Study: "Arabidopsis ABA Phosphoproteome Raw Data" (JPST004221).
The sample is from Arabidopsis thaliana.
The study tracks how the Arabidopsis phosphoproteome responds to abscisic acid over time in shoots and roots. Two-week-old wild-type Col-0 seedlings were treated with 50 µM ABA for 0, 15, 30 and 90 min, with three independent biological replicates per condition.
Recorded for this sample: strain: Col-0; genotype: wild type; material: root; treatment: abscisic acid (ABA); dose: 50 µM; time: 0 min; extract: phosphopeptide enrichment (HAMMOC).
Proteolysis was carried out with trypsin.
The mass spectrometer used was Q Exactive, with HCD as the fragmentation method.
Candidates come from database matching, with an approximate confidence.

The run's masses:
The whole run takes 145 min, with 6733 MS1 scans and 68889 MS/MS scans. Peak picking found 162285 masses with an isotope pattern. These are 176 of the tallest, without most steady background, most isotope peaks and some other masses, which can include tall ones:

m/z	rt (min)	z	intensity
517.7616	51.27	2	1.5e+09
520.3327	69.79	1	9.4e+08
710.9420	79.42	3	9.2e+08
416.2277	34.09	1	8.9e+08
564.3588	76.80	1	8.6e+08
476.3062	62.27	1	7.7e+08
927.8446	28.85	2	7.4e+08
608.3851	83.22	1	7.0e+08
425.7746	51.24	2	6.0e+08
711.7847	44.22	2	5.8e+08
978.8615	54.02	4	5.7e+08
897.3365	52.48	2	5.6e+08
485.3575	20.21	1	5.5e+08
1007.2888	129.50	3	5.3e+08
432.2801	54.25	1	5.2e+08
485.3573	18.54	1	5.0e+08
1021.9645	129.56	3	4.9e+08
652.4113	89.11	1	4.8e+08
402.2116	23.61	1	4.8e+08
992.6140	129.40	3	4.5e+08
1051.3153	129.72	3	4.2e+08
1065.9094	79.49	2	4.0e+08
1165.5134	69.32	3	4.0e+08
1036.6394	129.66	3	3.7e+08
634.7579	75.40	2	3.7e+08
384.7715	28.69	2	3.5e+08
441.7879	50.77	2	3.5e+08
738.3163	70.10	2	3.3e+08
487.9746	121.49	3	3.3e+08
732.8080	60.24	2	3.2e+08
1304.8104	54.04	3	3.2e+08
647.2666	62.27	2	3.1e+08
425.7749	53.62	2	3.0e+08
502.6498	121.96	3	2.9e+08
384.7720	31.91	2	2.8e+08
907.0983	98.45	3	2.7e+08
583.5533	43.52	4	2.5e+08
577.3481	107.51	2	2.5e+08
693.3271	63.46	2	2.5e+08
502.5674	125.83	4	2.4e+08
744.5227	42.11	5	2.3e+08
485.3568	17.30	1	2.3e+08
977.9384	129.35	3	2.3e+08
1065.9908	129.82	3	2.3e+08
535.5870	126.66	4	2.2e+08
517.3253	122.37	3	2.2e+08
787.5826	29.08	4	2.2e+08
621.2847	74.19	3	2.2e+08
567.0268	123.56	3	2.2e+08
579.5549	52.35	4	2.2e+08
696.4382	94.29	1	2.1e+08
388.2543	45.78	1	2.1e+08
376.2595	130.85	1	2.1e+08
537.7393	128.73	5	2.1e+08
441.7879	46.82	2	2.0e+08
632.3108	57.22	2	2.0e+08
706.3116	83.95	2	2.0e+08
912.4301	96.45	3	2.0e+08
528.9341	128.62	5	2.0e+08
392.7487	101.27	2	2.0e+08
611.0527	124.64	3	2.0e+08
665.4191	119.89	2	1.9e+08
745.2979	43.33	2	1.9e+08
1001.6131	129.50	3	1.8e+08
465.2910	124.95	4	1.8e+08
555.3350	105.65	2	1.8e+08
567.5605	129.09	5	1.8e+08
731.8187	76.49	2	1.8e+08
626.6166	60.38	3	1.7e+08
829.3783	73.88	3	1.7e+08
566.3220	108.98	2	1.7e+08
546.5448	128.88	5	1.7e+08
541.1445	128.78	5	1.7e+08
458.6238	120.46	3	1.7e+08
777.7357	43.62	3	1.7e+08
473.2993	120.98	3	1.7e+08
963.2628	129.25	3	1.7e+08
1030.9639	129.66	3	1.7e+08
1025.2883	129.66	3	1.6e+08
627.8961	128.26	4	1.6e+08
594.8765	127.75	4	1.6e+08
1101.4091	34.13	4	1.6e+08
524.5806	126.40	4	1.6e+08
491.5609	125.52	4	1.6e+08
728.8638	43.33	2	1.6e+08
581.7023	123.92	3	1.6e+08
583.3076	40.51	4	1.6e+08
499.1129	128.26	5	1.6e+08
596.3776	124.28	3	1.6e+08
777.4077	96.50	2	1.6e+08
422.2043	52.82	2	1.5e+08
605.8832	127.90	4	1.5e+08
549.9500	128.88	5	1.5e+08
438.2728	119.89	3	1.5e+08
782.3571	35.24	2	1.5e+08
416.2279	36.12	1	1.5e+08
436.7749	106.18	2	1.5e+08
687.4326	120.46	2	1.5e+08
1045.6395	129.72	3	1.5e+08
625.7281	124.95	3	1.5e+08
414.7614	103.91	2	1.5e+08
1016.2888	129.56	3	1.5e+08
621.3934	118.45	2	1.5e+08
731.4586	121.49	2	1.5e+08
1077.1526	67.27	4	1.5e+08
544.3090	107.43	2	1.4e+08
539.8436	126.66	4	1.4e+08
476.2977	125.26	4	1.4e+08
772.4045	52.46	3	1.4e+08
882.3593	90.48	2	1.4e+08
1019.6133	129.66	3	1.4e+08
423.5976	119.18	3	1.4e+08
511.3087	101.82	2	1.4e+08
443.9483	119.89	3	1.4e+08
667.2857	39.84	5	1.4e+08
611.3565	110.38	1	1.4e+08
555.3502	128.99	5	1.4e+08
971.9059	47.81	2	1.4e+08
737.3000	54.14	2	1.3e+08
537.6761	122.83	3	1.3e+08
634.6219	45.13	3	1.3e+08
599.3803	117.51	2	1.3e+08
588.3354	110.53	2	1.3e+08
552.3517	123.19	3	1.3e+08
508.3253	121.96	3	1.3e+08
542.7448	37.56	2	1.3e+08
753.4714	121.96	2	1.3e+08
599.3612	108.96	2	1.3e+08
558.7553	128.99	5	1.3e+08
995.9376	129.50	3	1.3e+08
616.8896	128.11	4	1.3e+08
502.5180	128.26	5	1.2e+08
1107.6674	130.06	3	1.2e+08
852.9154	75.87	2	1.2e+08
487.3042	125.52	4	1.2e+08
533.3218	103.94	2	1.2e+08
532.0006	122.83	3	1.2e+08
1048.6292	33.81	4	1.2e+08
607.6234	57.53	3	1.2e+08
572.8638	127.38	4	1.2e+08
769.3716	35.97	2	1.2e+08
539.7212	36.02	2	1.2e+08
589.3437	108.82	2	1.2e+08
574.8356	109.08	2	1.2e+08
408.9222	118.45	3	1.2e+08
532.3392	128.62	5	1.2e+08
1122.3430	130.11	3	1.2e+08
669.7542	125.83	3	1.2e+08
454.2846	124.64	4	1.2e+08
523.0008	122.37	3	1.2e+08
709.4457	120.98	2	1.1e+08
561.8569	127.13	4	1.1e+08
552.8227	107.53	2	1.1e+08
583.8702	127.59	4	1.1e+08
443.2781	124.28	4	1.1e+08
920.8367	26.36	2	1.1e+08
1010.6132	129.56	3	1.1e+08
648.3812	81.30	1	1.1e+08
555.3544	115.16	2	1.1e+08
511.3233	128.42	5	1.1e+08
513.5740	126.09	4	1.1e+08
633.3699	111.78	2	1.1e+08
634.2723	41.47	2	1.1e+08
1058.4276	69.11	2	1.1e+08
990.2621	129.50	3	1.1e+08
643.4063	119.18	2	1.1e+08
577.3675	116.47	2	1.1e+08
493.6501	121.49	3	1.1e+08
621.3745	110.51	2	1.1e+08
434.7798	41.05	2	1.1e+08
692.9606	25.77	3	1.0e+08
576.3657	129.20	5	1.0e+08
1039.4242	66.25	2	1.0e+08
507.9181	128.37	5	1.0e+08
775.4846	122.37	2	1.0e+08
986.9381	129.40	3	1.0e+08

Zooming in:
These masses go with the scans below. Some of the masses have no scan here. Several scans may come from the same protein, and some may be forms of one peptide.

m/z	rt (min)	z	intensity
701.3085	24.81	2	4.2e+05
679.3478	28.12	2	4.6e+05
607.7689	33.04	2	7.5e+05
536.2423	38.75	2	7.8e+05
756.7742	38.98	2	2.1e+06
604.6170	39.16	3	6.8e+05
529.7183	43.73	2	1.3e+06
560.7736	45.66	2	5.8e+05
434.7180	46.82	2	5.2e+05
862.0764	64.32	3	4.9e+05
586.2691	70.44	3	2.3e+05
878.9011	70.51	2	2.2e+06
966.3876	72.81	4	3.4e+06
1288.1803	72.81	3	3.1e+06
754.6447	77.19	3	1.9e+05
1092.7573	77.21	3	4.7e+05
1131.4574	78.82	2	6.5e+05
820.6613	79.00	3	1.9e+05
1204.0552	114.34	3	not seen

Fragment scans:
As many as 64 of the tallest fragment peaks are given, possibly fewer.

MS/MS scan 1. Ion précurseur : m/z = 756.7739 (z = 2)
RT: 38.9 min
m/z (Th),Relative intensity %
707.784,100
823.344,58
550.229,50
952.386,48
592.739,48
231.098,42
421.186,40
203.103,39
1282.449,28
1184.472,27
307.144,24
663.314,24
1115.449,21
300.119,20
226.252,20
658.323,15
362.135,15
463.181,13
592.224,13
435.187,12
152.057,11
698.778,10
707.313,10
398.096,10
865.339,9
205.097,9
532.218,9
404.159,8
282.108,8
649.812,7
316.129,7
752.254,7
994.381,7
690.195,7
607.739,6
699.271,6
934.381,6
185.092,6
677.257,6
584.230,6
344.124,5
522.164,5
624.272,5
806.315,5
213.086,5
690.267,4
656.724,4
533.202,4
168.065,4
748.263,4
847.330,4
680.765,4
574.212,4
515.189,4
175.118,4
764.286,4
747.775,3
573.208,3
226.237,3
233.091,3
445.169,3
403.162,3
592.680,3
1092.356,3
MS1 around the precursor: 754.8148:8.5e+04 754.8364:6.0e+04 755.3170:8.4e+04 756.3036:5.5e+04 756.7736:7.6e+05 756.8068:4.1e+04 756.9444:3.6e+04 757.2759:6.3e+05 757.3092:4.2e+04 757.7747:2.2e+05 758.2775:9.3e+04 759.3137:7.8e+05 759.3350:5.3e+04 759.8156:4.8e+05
Proposed sequence: TES[Phospho]YEC[Carbamidomethyl]IENC[Carbamidomethyl]K - high
Peak labels:
ion	m/z
y2	307.144
y3	421.186
y4	550.229
y5	663.314
y6	823.344
y7	952.386
y8	1115.449
y9	1282.449
b2	231.098
b3	398.096
b5	690.195
b8	1092.356
y3-17	404.159
y4-18	532.218
y4-17	533.202
y6-17	806.315
y7-18	934.381
y9-98	1184.472
y9-98^2+	592.739
b2-18	213.086
b3-98	300.119
b4-98	463.181
b5-98	592.224
b6-98	752.254
b7-98	865.339
b8-98	994.381
a2	203.103
parent-98^2+	707.784
parent-17^2+	748.263
internal EC[Carbamidomethyl]I	403.162

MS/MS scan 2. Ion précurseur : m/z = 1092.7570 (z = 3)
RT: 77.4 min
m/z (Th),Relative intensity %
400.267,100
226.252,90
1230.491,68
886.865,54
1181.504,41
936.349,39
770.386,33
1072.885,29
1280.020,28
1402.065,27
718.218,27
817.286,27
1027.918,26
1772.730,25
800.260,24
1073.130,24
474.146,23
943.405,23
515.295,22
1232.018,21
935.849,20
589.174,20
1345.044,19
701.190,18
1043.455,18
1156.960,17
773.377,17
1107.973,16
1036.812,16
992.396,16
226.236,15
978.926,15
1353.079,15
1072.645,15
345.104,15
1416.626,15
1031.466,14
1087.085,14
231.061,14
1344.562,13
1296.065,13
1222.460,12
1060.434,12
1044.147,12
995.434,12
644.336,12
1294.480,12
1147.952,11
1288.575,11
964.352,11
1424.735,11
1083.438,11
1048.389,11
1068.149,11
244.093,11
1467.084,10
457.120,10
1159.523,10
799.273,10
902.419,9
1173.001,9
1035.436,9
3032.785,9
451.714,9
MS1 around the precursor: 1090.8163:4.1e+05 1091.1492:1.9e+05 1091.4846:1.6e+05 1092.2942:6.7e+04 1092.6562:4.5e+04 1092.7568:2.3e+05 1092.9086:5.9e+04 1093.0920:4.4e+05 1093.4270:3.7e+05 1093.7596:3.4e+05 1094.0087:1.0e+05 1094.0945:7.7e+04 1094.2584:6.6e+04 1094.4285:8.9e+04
Proposed sequence: DDNEDEVFEEAIGS[Phospho]ENDEQEEEEDPKR - high
Peak labels:
ion	m/z
y3	400.267
y4	515.295
y5	644.336
y6	773.377
y7	902.419
y7^2+	451.714
y8	1031.466
y9	1159.523
y10	1288.575
y15^2+	935.849
y16^2+	992.396
y17^2+	1027.918
y19^2+	1156.960
y20^2+	1230.491
y21^2+	1280.020
y22^2+	1344.562
y23^2+	1402.065
b2	231.061
b3	345.104
b4	474.146
b5	589.174
b6	718.218
b7	817.286
b8	964.352
y15-98	1772.730
y15-98^2+	886.865
y16-98^2+	943.405
y17-98^2+	978.926
y18-98^2+	1043.455
y18-18^2+	1083.438
y19-98^2+	1107.973
y19-18^2+	1147.952
y20-98^2+	1181.504
y23-98^2+	1353.079
b4-17	457.120
b6-17	701.190
b7-18	799.273
b7-17	800.260
parent-17^3+	1087.085
internal NE	244.093
y15^2+ iso1	936.349

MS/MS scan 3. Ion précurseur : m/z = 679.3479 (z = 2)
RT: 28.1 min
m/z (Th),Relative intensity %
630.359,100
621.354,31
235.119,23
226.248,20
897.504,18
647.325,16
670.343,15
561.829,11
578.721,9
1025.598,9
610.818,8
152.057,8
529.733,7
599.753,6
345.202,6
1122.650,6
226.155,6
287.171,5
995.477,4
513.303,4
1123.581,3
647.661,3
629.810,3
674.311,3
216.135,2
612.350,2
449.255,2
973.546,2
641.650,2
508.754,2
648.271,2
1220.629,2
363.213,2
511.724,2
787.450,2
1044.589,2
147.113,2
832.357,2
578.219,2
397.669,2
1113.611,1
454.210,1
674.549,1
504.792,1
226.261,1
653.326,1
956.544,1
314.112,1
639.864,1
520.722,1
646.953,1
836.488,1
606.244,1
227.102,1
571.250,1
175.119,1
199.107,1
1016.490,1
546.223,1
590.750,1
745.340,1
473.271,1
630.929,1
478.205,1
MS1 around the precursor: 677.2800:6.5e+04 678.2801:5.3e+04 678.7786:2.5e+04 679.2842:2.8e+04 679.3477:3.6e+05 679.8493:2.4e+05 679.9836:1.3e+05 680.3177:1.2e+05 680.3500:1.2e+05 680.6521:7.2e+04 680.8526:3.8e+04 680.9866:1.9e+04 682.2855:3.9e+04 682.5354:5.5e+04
Proposed sequence: HPKPEVVSVAS[Phospho]K - high
Peak labels:
ion	m/z
y1	147.113
y2	314.112
y5	571.250
y9	995.477
y10	1123.581
y11	1220.629
y11^2+	610.818
b2	235.119
b3	363.213
b7	787.450
b9	973.546
b10	1044.589
y2-98	216.135
y3-98	287.171
y5-98	473.271
y9-98	897.504
y9-98^2+	449.255
y10-98	1025.598
y10-98^2+	513.303
y11-98	1122.650
y11-98^2+	561.829
b3-18	345.202
b11-98	1113.611
parent-98^2+	630.359
parent-18^2+	670.343
internal PE-28	199.107
internal PK	226.155
internal PE	227.102

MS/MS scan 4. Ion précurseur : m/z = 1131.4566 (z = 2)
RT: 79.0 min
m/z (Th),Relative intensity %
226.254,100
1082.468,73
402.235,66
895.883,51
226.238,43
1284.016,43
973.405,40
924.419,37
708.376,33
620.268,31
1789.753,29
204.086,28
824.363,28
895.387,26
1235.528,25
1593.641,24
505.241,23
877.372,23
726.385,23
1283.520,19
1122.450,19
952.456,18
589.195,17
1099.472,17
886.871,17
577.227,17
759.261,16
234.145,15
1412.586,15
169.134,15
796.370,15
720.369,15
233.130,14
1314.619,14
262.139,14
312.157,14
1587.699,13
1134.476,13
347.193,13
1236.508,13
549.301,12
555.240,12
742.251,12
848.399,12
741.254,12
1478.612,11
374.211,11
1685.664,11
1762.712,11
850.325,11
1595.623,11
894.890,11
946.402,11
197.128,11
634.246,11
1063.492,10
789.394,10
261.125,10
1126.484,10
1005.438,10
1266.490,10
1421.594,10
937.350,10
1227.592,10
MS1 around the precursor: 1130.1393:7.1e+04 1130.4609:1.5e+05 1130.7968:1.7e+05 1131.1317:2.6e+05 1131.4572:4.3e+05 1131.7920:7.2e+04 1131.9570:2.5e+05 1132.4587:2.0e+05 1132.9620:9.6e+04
Proposed sequence: GSGDPYGSESFQYS[Phospho]GNFPASK - high
Peak labels:
ion	m/z
y2	234.145
y4	402.235
y5	549.301
y7	720.369
y12	1412.586
y15	1685.664
y17^2+	973.405
b6	577.227
b7	634.246
b9	850.325
b10	937.350
y8-98	789.394
y9-98	952.456
y11-98	1227.592
y12-98	1314.619
y15-98	1587.699
y17-98^2+	924.419
b17-98	1762.712
parent-98^2+	1082.468
parent-18^2+	1122.450

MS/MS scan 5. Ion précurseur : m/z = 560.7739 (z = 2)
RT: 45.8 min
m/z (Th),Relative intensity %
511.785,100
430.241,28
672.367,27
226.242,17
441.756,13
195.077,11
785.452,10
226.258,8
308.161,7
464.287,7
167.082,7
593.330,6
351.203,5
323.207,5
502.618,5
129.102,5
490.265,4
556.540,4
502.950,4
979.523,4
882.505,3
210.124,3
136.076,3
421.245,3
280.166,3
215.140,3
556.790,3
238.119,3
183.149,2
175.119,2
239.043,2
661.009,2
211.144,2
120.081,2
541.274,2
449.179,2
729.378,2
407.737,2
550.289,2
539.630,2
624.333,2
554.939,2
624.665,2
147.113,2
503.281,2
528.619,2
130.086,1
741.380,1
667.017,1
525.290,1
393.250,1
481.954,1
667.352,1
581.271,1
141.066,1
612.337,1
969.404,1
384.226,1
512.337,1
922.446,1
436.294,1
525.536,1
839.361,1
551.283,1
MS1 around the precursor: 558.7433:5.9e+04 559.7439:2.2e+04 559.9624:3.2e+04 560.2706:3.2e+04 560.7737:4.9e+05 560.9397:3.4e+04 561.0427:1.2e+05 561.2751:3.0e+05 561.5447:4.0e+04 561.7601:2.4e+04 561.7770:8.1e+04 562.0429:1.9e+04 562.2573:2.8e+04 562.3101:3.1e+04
Proposed sequence: AS[Phospho]PLLEPASR - fairly high
Peak labels:
ion	m/z
y1	175.119
y4	430.241
y6	672.367
y7	785.452
y8	882.505
y8^2+	441.756
b2	239.043
b4	449.179
y5-18	541.274
y7-18^2+	384.226
b2-98	141.066
b3-98	238.119
b4-98	351.203
b5-98	464.287
b6-98	593.330
parent-98^2+	511.785
internal PL-28	183.149
internal PL	211.144

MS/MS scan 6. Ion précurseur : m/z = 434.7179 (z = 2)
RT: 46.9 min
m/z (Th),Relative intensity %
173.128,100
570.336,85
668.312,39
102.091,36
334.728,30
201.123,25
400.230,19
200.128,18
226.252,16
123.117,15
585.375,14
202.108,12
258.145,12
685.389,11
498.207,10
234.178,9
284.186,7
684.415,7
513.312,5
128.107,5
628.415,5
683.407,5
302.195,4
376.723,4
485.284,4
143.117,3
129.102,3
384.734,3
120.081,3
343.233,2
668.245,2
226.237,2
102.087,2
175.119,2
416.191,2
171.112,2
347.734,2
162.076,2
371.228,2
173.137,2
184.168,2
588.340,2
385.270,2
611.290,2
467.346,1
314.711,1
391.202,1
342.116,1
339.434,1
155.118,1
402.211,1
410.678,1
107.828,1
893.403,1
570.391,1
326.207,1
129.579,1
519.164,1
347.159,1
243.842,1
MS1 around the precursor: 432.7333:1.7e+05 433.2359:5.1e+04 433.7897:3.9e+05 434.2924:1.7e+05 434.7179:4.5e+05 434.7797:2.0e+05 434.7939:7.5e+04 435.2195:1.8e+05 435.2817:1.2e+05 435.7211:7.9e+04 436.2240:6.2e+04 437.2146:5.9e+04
Proposed sequence: SIGLGVS[Phospho]R - high
Peak labels:
ion	m/z
y1	175.119
y2	342.116
y4	498.207
y5	611.290
y6	668.312
y7^2+	391.202
b2	201.123
b3	258.145
b4	371.228
y4-98	400.230
y5-98	513.312
y6-98	570.336
a2	173.128
a4	343.233
internal IG-28	143.117
internal IG	171.112

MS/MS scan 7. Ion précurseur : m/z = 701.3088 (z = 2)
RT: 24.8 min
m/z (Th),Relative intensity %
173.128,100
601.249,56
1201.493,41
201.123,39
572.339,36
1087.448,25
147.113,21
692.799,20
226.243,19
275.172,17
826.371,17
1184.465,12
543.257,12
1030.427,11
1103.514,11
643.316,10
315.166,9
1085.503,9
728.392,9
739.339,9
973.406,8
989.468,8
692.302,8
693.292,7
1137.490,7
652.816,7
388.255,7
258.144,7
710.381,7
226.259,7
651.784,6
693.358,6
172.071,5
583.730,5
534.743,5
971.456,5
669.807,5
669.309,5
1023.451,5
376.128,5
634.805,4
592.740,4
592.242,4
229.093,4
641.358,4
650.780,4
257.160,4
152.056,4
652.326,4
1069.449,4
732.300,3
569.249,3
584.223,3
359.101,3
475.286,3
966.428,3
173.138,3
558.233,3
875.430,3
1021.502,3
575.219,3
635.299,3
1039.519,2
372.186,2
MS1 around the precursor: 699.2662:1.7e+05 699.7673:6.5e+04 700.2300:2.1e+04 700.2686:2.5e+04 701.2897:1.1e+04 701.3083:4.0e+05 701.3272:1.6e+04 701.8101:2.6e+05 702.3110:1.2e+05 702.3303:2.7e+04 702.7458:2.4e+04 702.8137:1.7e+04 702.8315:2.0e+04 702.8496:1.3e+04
Proposed sequence: TVNGGM[Oxidation]SS[Phospho]PSLQK - high
Peak labels:
ion	m/z
y1	147.113
y2	275.172
y3	388.255
y4	475.286
y5	572.339
y6	739.339
y7	826.371
y8	973.406
y9	1030.427
y10	1087.448
y11	1201.493
y11^2+	601.249
y12^2+	650.780
b2	201.123
b3	315.166
b4	372.186
y2-18	257.160
y2-17	258.144
y6-98	641.358
y7-98	728.392
y8-98	875.430
y9-64	966.428
y10-98	989.468
y10-64	1023.451
y11-98	1103.514
y11-64	1137.490
y11-17	1184.465
y11-64^2+	569.249
y11-18^2+	592.242
y11-17^2+	592.740
b6-18	558.233
b8-98	732.300
a2	173.128
parent-64^2+	669.309
parent-18^2+	692.302
parent-17^2+	692.799
internal NG	172.071
internal NGG	229.093
internal NGGM[Oxidation]	376.128
parent-64^2+ iso1	669.807

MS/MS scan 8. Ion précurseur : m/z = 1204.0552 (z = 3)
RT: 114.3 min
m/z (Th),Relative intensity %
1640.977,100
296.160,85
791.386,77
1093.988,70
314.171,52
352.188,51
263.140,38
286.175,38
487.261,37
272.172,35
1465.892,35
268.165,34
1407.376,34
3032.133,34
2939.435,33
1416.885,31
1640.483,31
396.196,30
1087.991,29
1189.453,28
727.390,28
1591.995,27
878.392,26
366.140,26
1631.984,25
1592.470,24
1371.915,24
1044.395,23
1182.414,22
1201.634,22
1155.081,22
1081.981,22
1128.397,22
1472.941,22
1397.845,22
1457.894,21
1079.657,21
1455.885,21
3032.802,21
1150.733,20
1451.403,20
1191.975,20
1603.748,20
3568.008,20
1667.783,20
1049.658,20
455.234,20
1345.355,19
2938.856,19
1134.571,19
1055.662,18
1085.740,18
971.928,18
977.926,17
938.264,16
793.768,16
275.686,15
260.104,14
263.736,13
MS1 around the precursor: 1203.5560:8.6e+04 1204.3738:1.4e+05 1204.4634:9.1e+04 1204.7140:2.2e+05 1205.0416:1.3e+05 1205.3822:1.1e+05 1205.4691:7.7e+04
Proposed sequence: unidentified

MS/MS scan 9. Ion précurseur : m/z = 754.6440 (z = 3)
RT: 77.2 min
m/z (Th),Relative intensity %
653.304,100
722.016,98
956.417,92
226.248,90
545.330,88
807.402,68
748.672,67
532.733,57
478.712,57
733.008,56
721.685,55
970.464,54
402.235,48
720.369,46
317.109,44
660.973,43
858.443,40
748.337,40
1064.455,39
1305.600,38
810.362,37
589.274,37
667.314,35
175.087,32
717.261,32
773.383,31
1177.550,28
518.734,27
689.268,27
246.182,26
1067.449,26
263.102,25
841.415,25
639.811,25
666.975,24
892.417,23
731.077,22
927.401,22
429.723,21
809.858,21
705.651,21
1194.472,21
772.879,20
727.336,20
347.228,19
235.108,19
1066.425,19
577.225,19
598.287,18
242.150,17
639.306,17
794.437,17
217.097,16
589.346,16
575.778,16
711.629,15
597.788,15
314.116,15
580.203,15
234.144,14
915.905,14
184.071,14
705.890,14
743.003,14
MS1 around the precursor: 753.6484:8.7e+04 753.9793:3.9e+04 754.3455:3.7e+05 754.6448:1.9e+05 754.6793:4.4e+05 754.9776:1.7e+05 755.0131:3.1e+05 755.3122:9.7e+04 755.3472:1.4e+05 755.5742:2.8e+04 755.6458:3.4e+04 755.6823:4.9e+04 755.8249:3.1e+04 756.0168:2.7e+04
Same neutral mass as scan 4, in a different charge state, but 2 min earlier. A modification may sit on another residue here, which would move the fragments between the two sites. Shared peaks include scan 4's b6, y2, y4 and y7.
Proposed sequence: GSGDPYGSES[Phospho]FQYSGNFPASK - medium / GSGDPYGS[Phospho]ESFQYSGNFPASK - very low
The site of the modification is ambiguous.
Peak labels for the leading candidate:
ion	m/z
y2	234.144
y4	402.235
y7	720.369
y8	807.402
y9	970.464
b4	317.109
b6	577.225
b3-18	184.071
b12-98	1194.472

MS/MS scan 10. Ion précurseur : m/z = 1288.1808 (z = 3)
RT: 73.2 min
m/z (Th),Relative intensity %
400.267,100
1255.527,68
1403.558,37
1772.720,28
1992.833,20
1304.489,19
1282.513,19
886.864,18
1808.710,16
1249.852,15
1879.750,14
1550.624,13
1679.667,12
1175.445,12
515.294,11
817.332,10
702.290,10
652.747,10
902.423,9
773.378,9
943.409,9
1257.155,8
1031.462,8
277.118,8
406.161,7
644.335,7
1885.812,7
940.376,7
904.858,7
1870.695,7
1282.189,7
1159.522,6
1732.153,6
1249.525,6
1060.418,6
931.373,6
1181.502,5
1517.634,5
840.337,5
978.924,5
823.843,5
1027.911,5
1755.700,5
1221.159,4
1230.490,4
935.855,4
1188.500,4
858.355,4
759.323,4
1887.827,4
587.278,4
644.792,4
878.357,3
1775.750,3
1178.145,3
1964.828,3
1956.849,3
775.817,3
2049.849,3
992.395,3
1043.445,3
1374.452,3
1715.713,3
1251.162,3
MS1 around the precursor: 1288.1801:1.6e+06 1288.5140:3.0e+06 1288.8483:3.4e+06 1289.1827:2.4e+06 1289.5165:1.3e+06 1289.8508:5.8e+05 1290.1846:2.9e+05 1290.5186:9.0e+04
Against scan 2, the neutral mass is about 586.27 Da heavier. Shared peaks include that scan's y5, y6, y7, y8, y9, y15^2+, y16^2+ and y17^2+. Shifted by that mass: scan 2's b2 to 817.332 (b7 here), b3 to 931.373 (b8 here), b4 to 1060.418 (b9 here), b5 to 1175.445 (b10 here), b6 to 1304.489 (b11 here).
Proposed sequence: SDEVRDDNEDEVFEEAIGS[Phospho]ENDEQEEEEDPKR - high
Peak labels:
ion	m/z
y3	400.267
y4	515.294
y5	644.335
y6	773.378
y7	902.423
y8	1031.462
y9	1159.522
y10^2+	644.792
y12	1517.634
y12^2+	759.323
y13^2+	823.843
y15	1870.695
y15^2+	935.855
y16^2+	992.395
y17^2+	1027.911
b5	587.278
b7	817.332
b8	931.373
b9	1060.418
b10	1175.445
b11	1304.489
b11^2+	652.747
b12	1403.558
b13	1550.624
b13^2+	775.817
b14	1679.667
b14^2+	840.337
b15	1808.710
b15^2+	904.858
b16	1879.750
b16^2+	940.376
b17	1992.833
b18	2049.849
y14-98	1715.713
y14-98^2+	858.355
y15-98	1772.720
y15-98^2+	886.864
y16-98	1885.812
y16-98^2+	943.409
y17-98	1956.849
y17-98^2+	978.924
y18-98^2+	1043.445
a17	1964.828
parent-98^3+	1255.527
parent-17^3+	1282.513
internal FE	277.118
internal FEE	406.161

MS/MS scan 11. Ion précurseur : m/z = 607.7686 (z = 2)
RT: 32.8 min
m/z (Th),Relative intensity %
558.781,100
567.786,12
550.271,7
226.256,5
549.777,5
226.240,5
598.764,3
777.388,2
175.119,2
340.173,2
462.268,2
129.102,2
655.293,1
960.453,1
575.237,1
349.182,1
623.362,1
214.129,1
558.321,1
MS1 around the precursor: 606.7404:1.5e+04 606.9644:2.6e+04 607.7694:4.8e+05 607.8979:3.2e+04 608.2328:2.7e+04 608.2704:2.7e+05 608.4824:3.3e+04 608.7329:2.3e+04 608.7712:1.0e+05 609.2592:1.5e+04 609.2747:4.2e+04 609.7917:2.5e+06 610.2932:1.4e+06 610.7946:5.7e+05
Proposed sequence: RGGS[Phospho]WELSSR - high
Peak labels:
ion	m/z
y1	175.119
y3	349.182
y4	462.268
y6	777.388
b2	214.129
y9-98	960.453
b4-98	340.173
b6-98	655.293
parent-98^2+	558.781
parent-18^2+	598.764

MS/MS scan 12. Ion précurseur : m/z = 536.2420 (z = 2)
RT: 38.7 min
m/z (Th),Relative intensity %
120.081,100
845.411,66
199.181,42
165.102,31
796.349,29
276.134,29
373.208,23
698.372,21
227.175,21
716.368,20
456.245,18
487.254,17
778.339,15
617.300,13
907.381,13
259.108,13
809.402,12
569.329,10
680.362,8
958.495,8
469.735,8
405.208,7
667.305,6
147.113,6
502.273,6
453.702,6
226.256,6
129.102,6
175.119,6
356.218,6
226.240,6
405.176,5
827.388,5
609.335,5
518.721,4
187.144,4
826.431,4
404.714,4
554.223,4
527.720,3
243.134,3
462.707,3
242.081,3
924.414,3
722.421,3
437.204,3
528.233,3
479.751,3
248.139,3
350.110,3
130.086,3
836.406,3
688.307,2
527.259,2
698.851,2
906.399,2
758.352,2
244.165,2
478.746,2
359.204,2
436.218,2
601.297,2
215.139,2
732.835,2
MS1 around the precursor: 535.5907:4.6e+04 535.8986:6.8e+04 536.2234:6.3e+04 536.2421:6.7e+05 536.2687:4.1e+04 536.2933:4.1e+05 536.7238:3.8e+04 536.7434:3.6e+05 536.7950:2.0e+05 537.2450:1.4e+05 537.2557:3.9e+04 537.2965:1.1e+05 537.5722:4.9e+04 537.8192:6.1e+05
Proposed sequence: FQELT[Phospho]PEK - high
Peak labels:
ion	m/z
y1	147.113
y3	373.208
y4	554.223
y5	667.305
y6	796.349
y7	924.414
y7^2+	462.707
b2	276.134
b3	405.176
y1-18	129.102
y1-17	130.086
y4-98	456.245
y5-98	569.329
y6-98	698.372
y6-18	778.339
y7-98	826.431
y7-18	906.399
y7-17	907.381
y7-18^2+	453.702
b2-17	259.108
b5-98	601.297
b7-98	827.388
a2	248.139
parent-98^2+	487.254
internal EL-28	215.139
internal EL	243.134
immonium F	120.081
Probably co-isolated: IIEVDNNVR [z=2] - y1 175.119, b2 227.175, b3 356.218, y4 502.273, y5 617.300, y6 716.368, y7 845.411, y8 958.495

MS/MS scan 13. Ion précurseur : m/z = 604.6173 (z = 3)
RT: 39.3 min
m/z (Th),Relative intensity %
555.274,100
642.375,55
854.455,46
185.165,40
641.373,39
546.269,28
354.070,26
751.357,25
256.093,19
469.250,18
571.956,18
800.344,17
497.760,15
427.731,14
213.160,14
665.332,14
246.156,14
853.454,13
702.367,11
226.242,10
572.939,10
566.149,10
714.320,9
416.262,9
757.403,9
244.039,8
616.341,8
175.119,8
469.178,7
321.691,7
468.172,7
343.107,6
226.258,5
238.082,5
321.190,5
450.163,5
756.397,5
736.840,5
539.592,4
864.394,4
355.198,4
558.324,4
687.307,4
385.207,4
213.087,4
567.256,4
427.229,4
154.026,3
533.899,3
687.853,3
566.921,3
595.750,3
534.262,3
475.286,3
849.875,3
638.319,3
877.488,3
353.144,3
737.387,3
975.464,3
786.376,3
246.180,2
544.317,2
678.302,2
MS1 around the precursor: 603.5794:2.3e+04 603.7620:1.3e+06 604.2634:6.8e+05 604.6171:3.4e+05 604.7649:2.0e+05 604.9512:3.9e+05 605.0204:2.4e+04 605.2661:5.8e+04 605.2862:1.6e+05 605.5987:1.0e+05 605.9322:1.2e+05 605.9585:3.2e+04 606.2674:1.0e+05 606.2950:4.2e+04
Proposed sequence: LVGDPEKT[Phospho]HVT[Phospho]TQVK - fairly high
Peak labels:
ion	m/z
y2	246.180
y4	475.286
y11^2+	714.320
y13^2+	800.344
y13^3+	533.899
y14^2+	849.875
y14^3+	566.921
b2	213.160
b4	385.207
y5-98	558.324
y8-98	975.464
y11-98^2+	665.332
y13-98^2+	751.357
a2	185.165
parent-98^3+	571.956
internal PEK	355.198
y14^3+ iso1	567.256

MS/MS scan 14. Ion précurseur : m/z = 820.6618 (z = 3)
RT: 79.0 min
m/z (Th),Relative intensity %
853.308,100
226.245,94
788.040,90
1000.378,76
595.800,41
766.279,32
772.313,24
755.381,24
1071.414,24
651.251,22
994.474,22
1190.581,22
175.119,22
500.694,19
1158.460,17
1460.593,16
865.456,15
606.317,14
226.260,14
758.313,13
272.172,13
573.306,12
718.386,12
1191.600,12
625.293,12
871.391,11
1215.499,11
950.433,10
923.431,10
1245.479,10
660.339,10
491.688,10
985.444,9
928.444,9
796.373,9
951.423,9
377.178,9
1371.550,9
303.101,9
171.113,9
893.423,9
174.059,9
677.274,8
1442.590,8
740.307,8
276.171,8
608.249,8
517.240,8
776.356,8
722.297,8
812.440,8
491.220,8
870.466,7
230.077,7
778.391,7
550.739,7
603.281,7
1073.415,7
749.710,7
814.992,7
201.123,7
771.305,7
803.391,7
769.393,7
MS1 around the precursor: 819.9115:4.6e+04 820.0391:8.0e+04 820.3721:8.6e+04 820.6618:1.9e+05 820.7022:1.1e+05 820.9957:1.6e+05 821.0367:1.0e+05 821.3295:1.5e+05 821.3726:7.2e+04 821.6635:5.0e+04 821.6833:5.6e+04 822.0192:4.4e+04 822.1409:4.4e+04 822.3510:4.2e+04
Proposed sequence: KFS[Phospho]DLSLNDDSSAFSDC[Carbamidomethyl]NSDR - fairly high
Peak labels:
ion	m/z
y1	175.119
y3	377.178
y4	491.220
y5	651.251
y6	766.279
y7	853.308
y8	1000.378
y8^2+	500.694
y9	1071.414
y10	1158.460
y11	1245.479
b2	276.171
b6	758.313
b7	871.391
b8	985.444
b9^2+	550.739
b10	1215.499
b10^2+	608.249
b13	1460.593
y8-18^2+	491.688
b5-98	573.306
b6-98	660.339
b6-18	740.307
b12-18	1371.550
b13-18	1442.590
parent-17^3+	814.992
internal LS	201.123
internal ND	230.077

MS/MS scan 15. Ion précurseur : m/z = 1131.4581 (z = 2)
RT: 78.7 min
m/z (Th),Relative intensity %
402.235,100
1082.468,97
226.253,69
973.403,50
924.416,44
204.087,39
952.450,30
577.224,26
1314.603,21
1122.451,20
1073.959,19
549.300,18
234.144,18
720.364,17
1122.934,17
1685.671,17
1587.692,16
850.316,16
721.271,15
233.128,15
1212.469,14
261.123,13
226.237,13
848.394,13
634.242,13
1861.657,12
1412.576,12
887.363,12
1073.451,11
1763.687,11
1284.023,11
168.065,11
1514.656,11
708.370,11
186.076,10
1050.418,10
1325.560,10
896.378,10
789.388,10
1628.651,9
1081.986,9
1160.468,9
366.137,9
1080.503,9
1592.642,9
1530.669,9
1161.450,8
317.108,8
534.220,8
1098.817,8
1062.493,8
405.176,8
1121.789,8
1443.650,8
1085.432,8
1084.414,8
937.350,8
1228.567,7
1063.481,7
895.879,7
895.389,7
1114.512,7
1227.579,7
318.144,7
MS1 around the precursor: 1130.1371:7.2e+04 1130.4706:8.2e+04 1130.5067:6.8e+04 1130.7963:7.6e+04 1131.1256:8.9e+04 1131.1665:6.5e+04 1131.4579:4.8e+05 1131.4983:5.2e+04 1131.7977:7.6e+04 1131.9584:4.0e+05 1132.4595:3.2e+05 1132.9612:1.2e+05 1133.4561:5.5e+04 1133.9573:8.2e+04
The same precursor as scan 4 and at about the same time. The peaks in common include scan 4's b10, y2, y4, y5, y7, y12, y15 and y17^2+.
Proposed sequence: GSGDPYGSESFQYS[Phospho]GNFPASK - high
Peak labels:
ion	m/z
y2	234.144
y4	402.235
y5	549.300
y7	720.364
y8	887.363
y9	1050.418
y11	1325.560
y12	1412.576
y14	1628.651
y15	1685.671
y17^2+	973.403
b4	317.108
b6	577.224
b7	634.242
b8	721.271
b9	850.316
b10	937.350
b11	1084.414
b12	1212.469
y8-98	789.388
y9-98	952.450
y10-98	1080.503
y10-18	1160.468
y10-17	1161.450
y11-98	1227.579
y12-98	1314.603
y13-98	1443.650
y14-98	1530.669
y15-98	1587.692
y17-98^2+	924.416
parent-98^2+	1082.468
parent-18^2+	1122.451
parent-17^2+	1122.934
internal PY-28	233.128
internal PY	261.123
internal PYG	318.144
internal PYGS	405.176
internal PYGSE	534.220

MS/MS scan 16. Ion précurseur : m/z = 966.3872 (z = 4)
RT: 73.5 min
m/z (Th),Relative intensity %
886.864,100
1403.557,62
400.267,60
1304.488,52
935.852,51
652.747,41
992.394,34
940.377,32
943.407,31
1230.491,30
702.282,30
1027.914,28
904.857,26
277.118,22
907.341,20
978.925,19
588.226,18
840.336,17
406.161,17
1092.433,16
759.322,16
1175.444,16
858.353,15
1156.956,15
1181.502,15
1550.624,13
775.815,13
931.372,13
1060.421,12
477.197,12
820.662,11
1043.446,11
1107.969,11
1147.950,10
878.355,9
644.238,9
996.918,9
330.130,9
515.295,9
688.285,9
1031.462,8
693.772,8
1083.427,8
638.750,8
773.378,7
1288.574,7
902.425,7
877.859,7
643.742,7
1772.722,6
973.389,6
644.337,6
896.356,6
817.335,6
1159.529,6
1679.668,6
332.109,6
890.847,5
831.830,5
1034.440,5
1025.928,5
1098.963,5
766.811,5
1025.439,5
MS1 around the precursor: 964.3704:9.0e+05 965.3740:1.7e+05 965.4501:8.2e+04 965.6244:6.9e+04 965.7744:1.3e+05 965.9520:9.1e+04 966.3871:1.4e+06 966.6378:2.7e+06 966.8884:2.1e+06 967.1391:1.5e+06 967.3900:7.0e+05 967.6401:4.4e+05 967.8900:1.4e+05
Same neutral mass as scan 10, at another charge and at about the same time. The peaks in common include that scan's y6, y7, y8, y9, y12^2+, y15^2+, y16^2+ and y17^2+.
Proposed sequence: SDEVRDDNEDEVFEEAIGS[Phospho]ENDEQEEEEDPKR - high
Peak labels:
ion	m/z
y3	400.267
y4	515.295
y5	644.337
y6	773.378
y7	902.425
y8	1031.462
y9	1159.529
y10	1288.574
y12^2+	759.322
y14^2+	907.341
y15^2+	935.852
y16^2+	992.394
y17^2+	1027.914
y18^2+	1092.433
y19^2+	1156.956
y20^3+	820.662
b3	332.109
b7	817.335
b8	931.372
b9	1060.421
b10	1175.444
b10^2+	588.226
b11	1304.488
b11^2+	652.747
b12	1403.557
b12^2+	702.282
b13	1550.624
b13^2+	775.815
b14	1679.668
b14^2+	840.336
b15^2+	904.857
b16^2+	940.377
b17^2+	996.918
b18^2+	1025.439
y14-98^2+	858.353
y15-98	1772.722
y15-98^2+	886.864
y16-98^2+	943.407
y17-98^2+	978.925
y18-98^2+	1043.446
y18-18^2+	1083.427
y19-98^2+	1107.969
y19-18^2+	1147.950
b11-18^2+	643.742
b11-17^2+	644.238
b12-17^2+	693.772
b13-18^2+	766.811
b14-17^2+	831.830
internal FE	277.118
internal EEA	330.130
internal FEE	406.161
internal FEEA	477.197

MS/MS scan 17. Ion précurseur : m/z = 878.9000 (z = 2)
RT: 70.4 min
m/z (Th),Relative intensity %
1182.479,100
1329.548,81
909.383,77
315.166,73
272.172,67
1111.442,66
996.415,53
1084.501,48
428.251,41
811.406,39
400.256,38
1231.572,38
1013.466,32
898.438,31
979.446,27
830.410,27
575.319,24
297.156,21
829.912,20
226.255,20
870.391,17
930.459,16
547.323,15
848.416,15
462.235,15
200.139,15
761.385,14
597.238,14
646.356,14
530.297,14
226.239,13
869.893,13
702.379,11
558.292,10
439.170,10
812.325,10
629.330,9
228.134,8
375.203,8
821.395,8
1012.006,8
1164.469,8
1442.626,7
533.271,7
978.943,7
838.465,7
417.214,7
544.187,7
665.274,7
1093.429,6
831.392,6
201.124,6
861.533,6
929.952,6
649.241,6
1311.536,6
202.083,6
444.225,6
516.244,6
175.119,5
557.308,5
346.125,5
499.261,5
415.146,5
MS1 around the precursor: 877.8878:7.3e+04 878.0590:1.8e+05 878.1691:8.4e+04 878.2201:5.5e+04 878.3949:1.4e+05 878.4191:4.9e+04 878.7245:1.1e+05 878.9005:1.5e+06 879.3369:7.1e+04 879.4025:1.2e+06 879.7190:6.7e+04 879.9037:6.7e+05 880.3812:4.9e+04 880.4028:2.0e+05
Proposed sequence: LSNLFADSPSQSAS[Phospho]PR - high
Peak labels:
ion	m/z
y1	175.119
y2	272.172
y3	439.170
y5	597.238
y7	812.325
y8	909.383
y9	996.415
y10	1111.442
y11	1182.479
y12	1329.548
y12^2+	665.274
y13	1442.626
b2	201.124
b3	315.166
b4	428.251
b5	575.319
b6	646.356
b7	761.385
b8	848.416
y5-98	499.261
y8-98	811.406
y9-98	898.438
y10-98	1013.466
y10-18	1093.429
y11-98	1084.501
y11-18	1164.469
y12-98	1231.572
y12-18	1311.536
b3-18	297.156
b5-18	557.308
b5-17	558.292
b6-17	629.330
b8-18	830.410
b8-17	831.392
a4	400.256
a5	547.323
parent-98^2+	829.912
parent-18^2+	869.893
parent-17^2+	870.391
internal NL-28	200.139
internal SN	202.083
internal NL	228.134
internal NLF	375.203
internal SNLF	462.235

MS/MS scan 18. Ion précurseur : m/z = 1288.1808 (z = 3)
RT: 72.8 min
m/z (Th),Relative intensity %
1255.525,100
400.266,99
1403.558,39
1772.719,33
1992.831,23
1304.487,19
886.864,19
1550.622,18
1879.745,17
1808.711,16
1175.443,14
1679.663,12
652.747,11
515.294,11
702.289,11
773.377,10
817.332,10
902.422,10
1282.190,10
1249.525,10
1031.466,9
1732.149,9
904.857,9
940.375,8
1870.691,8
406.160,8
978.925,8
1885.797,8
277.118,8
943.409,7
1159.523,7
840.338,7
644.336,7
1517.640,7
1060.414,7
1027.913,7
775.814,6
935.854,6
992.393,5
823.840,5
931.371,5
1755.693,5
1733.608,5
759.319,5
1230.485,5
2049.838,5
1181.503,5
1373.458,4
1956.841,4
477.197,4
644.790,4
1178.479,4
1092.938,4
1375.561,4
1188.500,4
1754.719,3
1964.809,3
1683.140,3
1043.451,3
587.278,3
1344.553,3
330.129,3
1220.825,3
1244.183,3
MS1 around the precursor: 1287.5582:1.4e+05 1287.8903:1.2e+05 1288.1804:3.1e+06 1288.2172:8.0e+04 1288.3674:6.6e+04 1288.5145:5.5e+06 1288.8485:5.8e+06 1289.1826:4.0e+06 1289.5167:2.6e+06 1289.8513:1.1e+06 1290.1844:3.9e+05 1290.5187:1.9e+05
The same precursor as scan 10 and at about the same time. The peaks in common include scan 10's y10^2+, y12, y12^2+, y13^2+, y15, y15^2+, y16^2+ and y17^2+.
Proposed sequence: SDEVRDDNEDEVFEEAIGS[Phospho]ENDEQEEEEDPKR - high
Peak labels:
ion	m/z
y3	400.266
y4	515.294
y5	644.336
y6	773.377
y7	902.422
y8	1031.466
y9	1159.523
y10^2+	644.790
y12	1517.640
y12^2+	759.319
y13^2+	823.840
y15	1870.691
y15^2+	935.854
y16^2+	992.393
y17^2+	1027.913
y22^2+	1344.553
y30^3+	1220.825
b5	587.278
b7	817.332
b8	931.371
b9	1060.414
b10	1175.443
b11	1304.487
b11^2+	652.747
b12	1403.558
b13	1550.622
b13^2+	775.814
b14	1679.663
b14^2+	840.338
b15	1808.711
b15^2+	904.857
b16	1879.745
b16^2+	940.375
b17	1992.831
b18	2049.838
b29^2+	1732.149
y15-98	1772.719
y15-98^2+	886.864
y16-98	1885.797
y16-98^2+	943.409
y17-98	1956.841
y17-98^2+	978.925
y18-98^2+	1043.451
b29-98^2+	1683.140
a12	1375.561
parent-98^3+	1255.525
internal FE	277.118
internal EEA	330.129
internal FEE	406.160
internal FEEA	477.197

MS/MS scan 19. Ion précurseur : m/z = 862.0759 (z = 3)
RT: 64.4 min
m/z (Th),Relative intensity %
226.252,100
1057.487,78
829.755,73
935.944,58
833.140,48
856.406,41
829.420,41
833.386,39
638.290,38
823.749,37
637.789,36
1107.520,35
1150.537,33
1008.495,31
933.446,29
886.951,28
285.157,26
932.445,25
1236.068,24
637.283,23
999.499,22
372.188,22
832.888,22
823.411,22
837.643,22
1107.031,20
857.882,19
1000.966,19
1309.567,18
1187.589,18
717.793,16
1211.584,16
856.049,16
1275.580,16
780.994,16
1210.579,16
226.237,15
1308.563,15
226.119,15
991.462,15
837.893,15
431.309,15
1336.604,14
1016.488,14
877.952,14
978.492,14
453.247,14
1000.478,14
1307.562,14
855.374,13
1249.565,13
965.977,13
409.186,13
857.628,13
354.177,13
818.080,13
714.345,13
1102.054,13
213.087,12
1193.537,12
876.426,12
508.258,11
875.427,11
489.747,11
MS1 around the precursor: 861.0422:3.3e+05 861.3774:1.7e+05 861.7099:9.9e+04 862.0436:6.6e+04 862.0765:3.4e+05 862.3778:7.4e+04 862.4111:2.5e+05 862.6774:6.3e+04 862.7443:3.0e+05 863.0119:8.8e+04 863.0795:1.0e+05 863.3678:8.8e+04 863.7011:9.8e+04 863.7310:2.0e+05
Proposed sequence: IGNSVNEPLLLSSS[Phospho]DSETDDKKR - low / IGNSVNEPLLLSS[Phospho]SDSETDDKKR - very low / IGNSVNEPLLLS[Phospho]SSDSETDDKKR - very low
The site of the modification is ambiguous.
Peak labels for the leading candidate:
ion	m/z
y3	431.309
y8	978.492
y8^2+	489.747
y12^2+	717.793
y16^2+	935.944
y18^2+	1057.487
y19^2+	1107.031
y20^2+	1150.537
y22^2+	1236.068
b3	285.157
b4	372.188
b7	714.345
y11-98	1249.565
y12-98	1336.604
y16-98^2+	886.951
y17-18^2+	991.462
y18-98^2+	1008.495
b4-18	354.177
b5-18	453.247
parent-98^3+	829.420
parent-17^3+	856.406
parent-98^3+ iso1	829.755

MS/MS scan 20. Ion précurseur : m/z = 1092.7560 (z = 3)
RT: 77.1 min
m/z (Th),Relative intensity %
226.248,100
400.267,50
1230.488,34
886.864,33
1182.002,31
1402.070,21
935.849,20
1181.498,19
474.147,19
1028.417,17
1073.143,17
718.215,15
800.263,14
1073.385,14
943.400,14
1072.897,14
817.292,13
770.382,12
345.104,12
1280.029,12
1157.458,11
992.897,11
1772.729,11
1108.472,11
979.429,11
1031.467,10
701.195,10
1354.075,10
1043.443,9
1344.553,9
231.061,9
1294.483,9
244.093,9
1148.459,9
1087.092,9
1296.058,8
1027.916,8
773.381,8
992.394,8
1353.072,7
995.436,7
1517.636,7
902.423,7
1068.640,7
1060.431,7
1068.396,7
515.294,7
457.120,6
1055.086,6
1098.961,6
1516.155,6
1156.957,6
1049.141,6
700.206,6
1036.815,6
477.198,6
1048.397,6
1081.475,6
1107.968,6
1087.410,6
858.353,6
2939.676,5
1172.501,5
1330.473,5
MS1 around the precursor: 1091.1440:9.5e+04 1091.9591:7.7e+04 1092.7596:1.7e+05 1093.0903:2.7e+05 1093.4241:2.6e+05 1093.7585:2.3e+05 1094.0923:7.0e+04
The same precursor as scan 2 and at about the same time. The peaks in common include scan 2's y15^2+, y16^2+, y17^2+, y19^2+, y20^2+, y21^2+, y22^2+ and y23^2+.
Proposed sequence: DDNEDEVFEEAIGS[Phospho]ENDEQEEEEDPKR - high
Peak labels:
ion	m/z
y3	400.267
y4	515.294
y6	773.381
y7	902.423
y8	1031.467
y12	1517.636
y15^2+	935.849
y16^2+	992.394
y17^2+	1027.916
y19^2+	1156.957
y20^2+	1230.488
y21^2+	1280.029
y22^2+	1344.553
y23^2+	1402.070
b2	231.061
b3	345.104
b4	474.147
b6	718.215
b7	817.292
y14-98^2+	858.353
y15-98	1772.729
y15-98^2+	886.864
y16-98^2+	943.400
y18-98^2+	1043.443
y19-98^2+	1107.968
y20-98^2+	1181.498
y23-98^2+	1353.072
b4-17	457.120
b6-18	700.206
b6-17	701.195
b7-17	800.263
parent-17^3+	1087.092
internal NE	244.093
internal FEEA	477.198
y16^2+ iso1	992.897
y17^2+ iso1	1028.417
y19-98^2+ iso1	1108.472
y19^2+ iso1	1157.458
y20-98^2+ iso1	1182.002

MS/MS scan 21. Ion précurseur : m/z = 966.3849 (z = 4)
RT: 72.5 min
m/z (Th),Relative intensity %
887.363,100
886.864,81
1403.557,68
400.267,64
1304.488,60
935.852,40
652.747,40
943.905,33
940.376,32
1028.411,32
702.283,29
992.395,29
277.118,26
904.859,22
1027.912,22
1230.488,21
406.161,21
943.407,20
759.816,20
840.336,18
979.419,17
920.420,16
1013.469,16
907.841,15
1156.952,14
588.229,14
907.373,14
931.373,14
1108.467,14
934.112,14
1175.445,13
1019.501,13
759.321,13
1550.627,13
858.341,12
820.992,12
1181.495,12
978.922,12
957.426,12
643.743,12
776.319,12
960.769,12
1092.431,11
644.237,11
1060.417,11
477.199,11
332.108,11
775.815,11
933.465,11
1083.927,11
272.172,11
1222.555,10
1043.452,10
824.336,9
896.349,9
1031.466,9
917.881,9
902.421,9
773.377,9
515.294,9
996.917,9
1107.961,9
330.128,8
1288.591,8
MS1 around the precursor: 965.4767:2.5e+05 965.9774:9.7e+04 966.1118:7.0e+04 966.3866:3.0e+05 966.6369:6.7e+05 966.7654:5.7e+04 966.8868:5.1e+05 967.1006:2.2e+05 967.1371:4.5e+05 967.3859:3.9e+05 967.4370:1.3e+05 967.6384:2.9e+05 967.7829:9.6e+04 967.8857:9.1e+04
The same precursor as scan 16. The peaks in common include that scan's y7, y8, y12^2+, y15^2+, y16^2+, y17^2+, y18^2+ and y19^2+.
Proposed sequence: SDEVRDDNEDEVFEEAIGS[Phospho]ENDEQEEEEDPKR - high
Peak labels:
ion	m/z
y3	400.267
y4	515.294
y6	773.377
y7	902.421
y8	1031.466
y12^2+	759.321
y15^2+	935.852
y16^2+	992.395
y17^2+	1027.912
y18^2+	1092.431
y19^2+	1156.952
b3	332.108
b8	931.373
b9	1060.417
b10	1175.445
b10^2+	588.229
b11	1304.488
b11^2+	652.747
b12	1403.557
b12^2+	702.283
b13	1550.627
b13^2+	775.815
b14^2+	840.336
b15^2+	904.859
b16^2+	940.376
b17^2+	996.917
y15-98^2+	886.864
y16-98^2+	943.407
y17-98^2+	978.922
y18-98^2+	1043.452
y18-17^2+	1083.927
y19-98^2+	1107.961
b11-18^2+	643.743
b11-17^2+	644.237
b15-17^2+	896.349
internal FE	277.118
internal EEA	330.128
internal FEE	406.161
internal FEEA	477.199
y12^2+ iso1	759.816
b13^2+ iso1	776.319
y15-98^2+ iso1	887.363
y16-98^2+ iso1	943.905
y17-98^2+ iso1	979.419
y17^2+ iso1	1028.411
y19-98^2+ iso1	1108.467

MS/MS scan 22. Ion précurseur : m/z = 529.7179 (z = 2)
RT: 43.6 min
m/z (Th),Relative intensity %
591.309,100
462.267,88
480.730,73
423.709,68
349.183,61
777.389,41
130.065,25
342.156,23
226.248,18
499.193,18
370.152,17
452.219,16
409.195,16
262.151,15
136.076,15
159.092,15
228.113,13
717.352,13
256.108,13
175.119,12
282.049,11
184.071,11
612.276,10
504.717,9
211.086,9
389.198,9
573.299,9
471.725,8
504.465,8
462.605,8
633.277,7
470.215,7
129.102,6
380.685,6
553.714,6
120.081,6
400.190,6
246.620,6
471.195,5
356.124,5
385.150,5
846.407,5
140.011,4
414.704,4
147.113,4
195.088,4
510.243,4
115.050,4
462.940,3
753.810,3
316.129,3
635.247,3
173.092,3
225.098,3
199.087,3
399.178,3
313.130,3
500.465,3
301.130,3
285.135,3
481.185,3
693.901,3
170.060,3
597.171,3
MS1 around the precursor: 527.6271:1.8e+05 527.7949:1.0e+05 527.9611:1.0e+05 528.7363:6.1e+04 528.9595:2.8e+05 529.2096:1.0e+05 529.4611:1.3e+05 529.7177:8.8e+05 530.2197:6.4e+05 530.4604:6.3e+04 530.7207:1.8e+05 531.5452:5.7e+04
Against scan 11, this peptide measures about 156.10 Da lighter. Recurring here: scan 11's y1, y3, y4 and y6.
Proposed sequence: GGS[Phospho]WELSSR - high
Peak labels:
ion	m/z
y1	175.119
y2	262.151
y3	349.183
y4	462.267
y5	591.309
y6	777.389
y6^2+	389.198
b2	115.050
b3	282.049
b5	597.171
y5-18	573.299
y6-17^2+	380.685
y7-98	846.407
y7-98^2+	423.709
y8-98^2+	452.219
b3-98	184.071
b4-98	370.152
b5-98	499.193
b6-98	612.276
parent-98^2+	480.730
internal WE	316.129
immonium W	159.092

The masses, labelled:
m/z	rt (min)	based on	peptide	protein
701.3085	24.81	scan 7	TVNGGM[Oxidation]SS[Phospho]PSLQK	PAT05
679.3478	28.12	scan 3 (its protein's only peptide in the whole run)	HPKPEVVSVAS[Phospho]K	At2g22425 (rests on one peptide)
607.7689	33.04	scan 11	RGGS[Phospho]WELSSR	PAT05
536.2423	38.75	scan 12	FQELT[Phospho]PEK	CCT5
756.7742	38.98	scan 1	TES[Phospho]YEC[Carbamidomethyl]IENC[Carbamidomethyl]K	hypothetical protein (A0A7G2E8J8)
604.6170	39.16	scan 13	LVGDPEKT[Phospho]HVT[Phospho]TQVK	HPCA1
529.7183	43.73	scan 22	GGS[Phospho]WELSSR	PAT05
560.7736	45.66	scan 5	AS[Phospho]PLLEPASR	TOC132
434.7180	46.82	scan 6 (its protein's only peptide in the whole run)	SIGLGVS[Phospho]R	CNGC6 (or a close relative) (rests on one peptide)
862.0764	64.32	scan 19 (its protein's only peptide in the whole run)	IGNSVNEPLLLSSS[Phospho]DSETDDKKR (site uncertain)	At3g47420 (rests on one peptide)
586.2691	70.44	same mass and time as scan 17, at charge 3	LSNLFADSPSQSAS[Phospho]PR	hypothetical protein (A0A7G2E8J8)
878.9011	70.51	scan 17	LSNLFADSPSQSAS[Phospho]PR	hypothetical protein (A0A7G2E8J8)
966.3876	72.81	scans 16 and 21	SDEVRDDNEDEVFEEAIGS[Phospho]ENDEQEEEEDPKR	TOC132
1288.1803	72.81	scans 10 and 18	SDEVRDDNEDEVFEEAIGS[Phospho]ENDEQEEEEDPKR	TOC132
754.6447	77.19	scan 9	GSGDPYGSES[Phospho]FQYSGNFPASK (site uncertain)	HPCA1
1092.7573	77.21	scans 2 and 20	DDNEDEVFEEAIGS[Phospho]ENDEQEEEEDPKR	TOC132
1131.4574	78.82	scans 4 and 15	GSGDPYGSESFQYS[Phospho]GNFPASK	HPCA1
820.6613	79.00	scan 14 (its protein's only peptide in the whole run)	KFS[Phospho]DLSLNDDSSAFSDC[Carbamidomethyl]NSDR	U-box domain-containing protein (Q8LB86) (rests on one peptide)
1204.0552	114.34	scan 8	not assigned	-

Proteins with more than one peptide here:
- Scans 1 and 17: 2 peptides of hypothetical protein (AT9943_LOCUS6419, A0A7G2E8J8). These scans cover residues 60-75 and 121-131 of its 351 residues.
- Scans 2, 5, 10, 16, 18, 20 and 21: 3 peptides of Translocase of chloroplast 132, chloroplastic (TOC132, Q9SLF3). These scans cover residues 36-67 and 458-467 of its 1206 residues.
- Scans 4, 9, 13 and 15: 2 peptides of Leucine-rich repeat receptor protein kinase HPCA1 (HPCA1, Q8GZ99). These scans cover residues 779-793 and 929-949 of its 953 residues.
- Scans 7, 11 and 22: 3 peptides of Probable protein S-acyltransferase 5 (PAT05, Q9M306). These scans cover residues 329-341 and 415-424 of its 476 residues.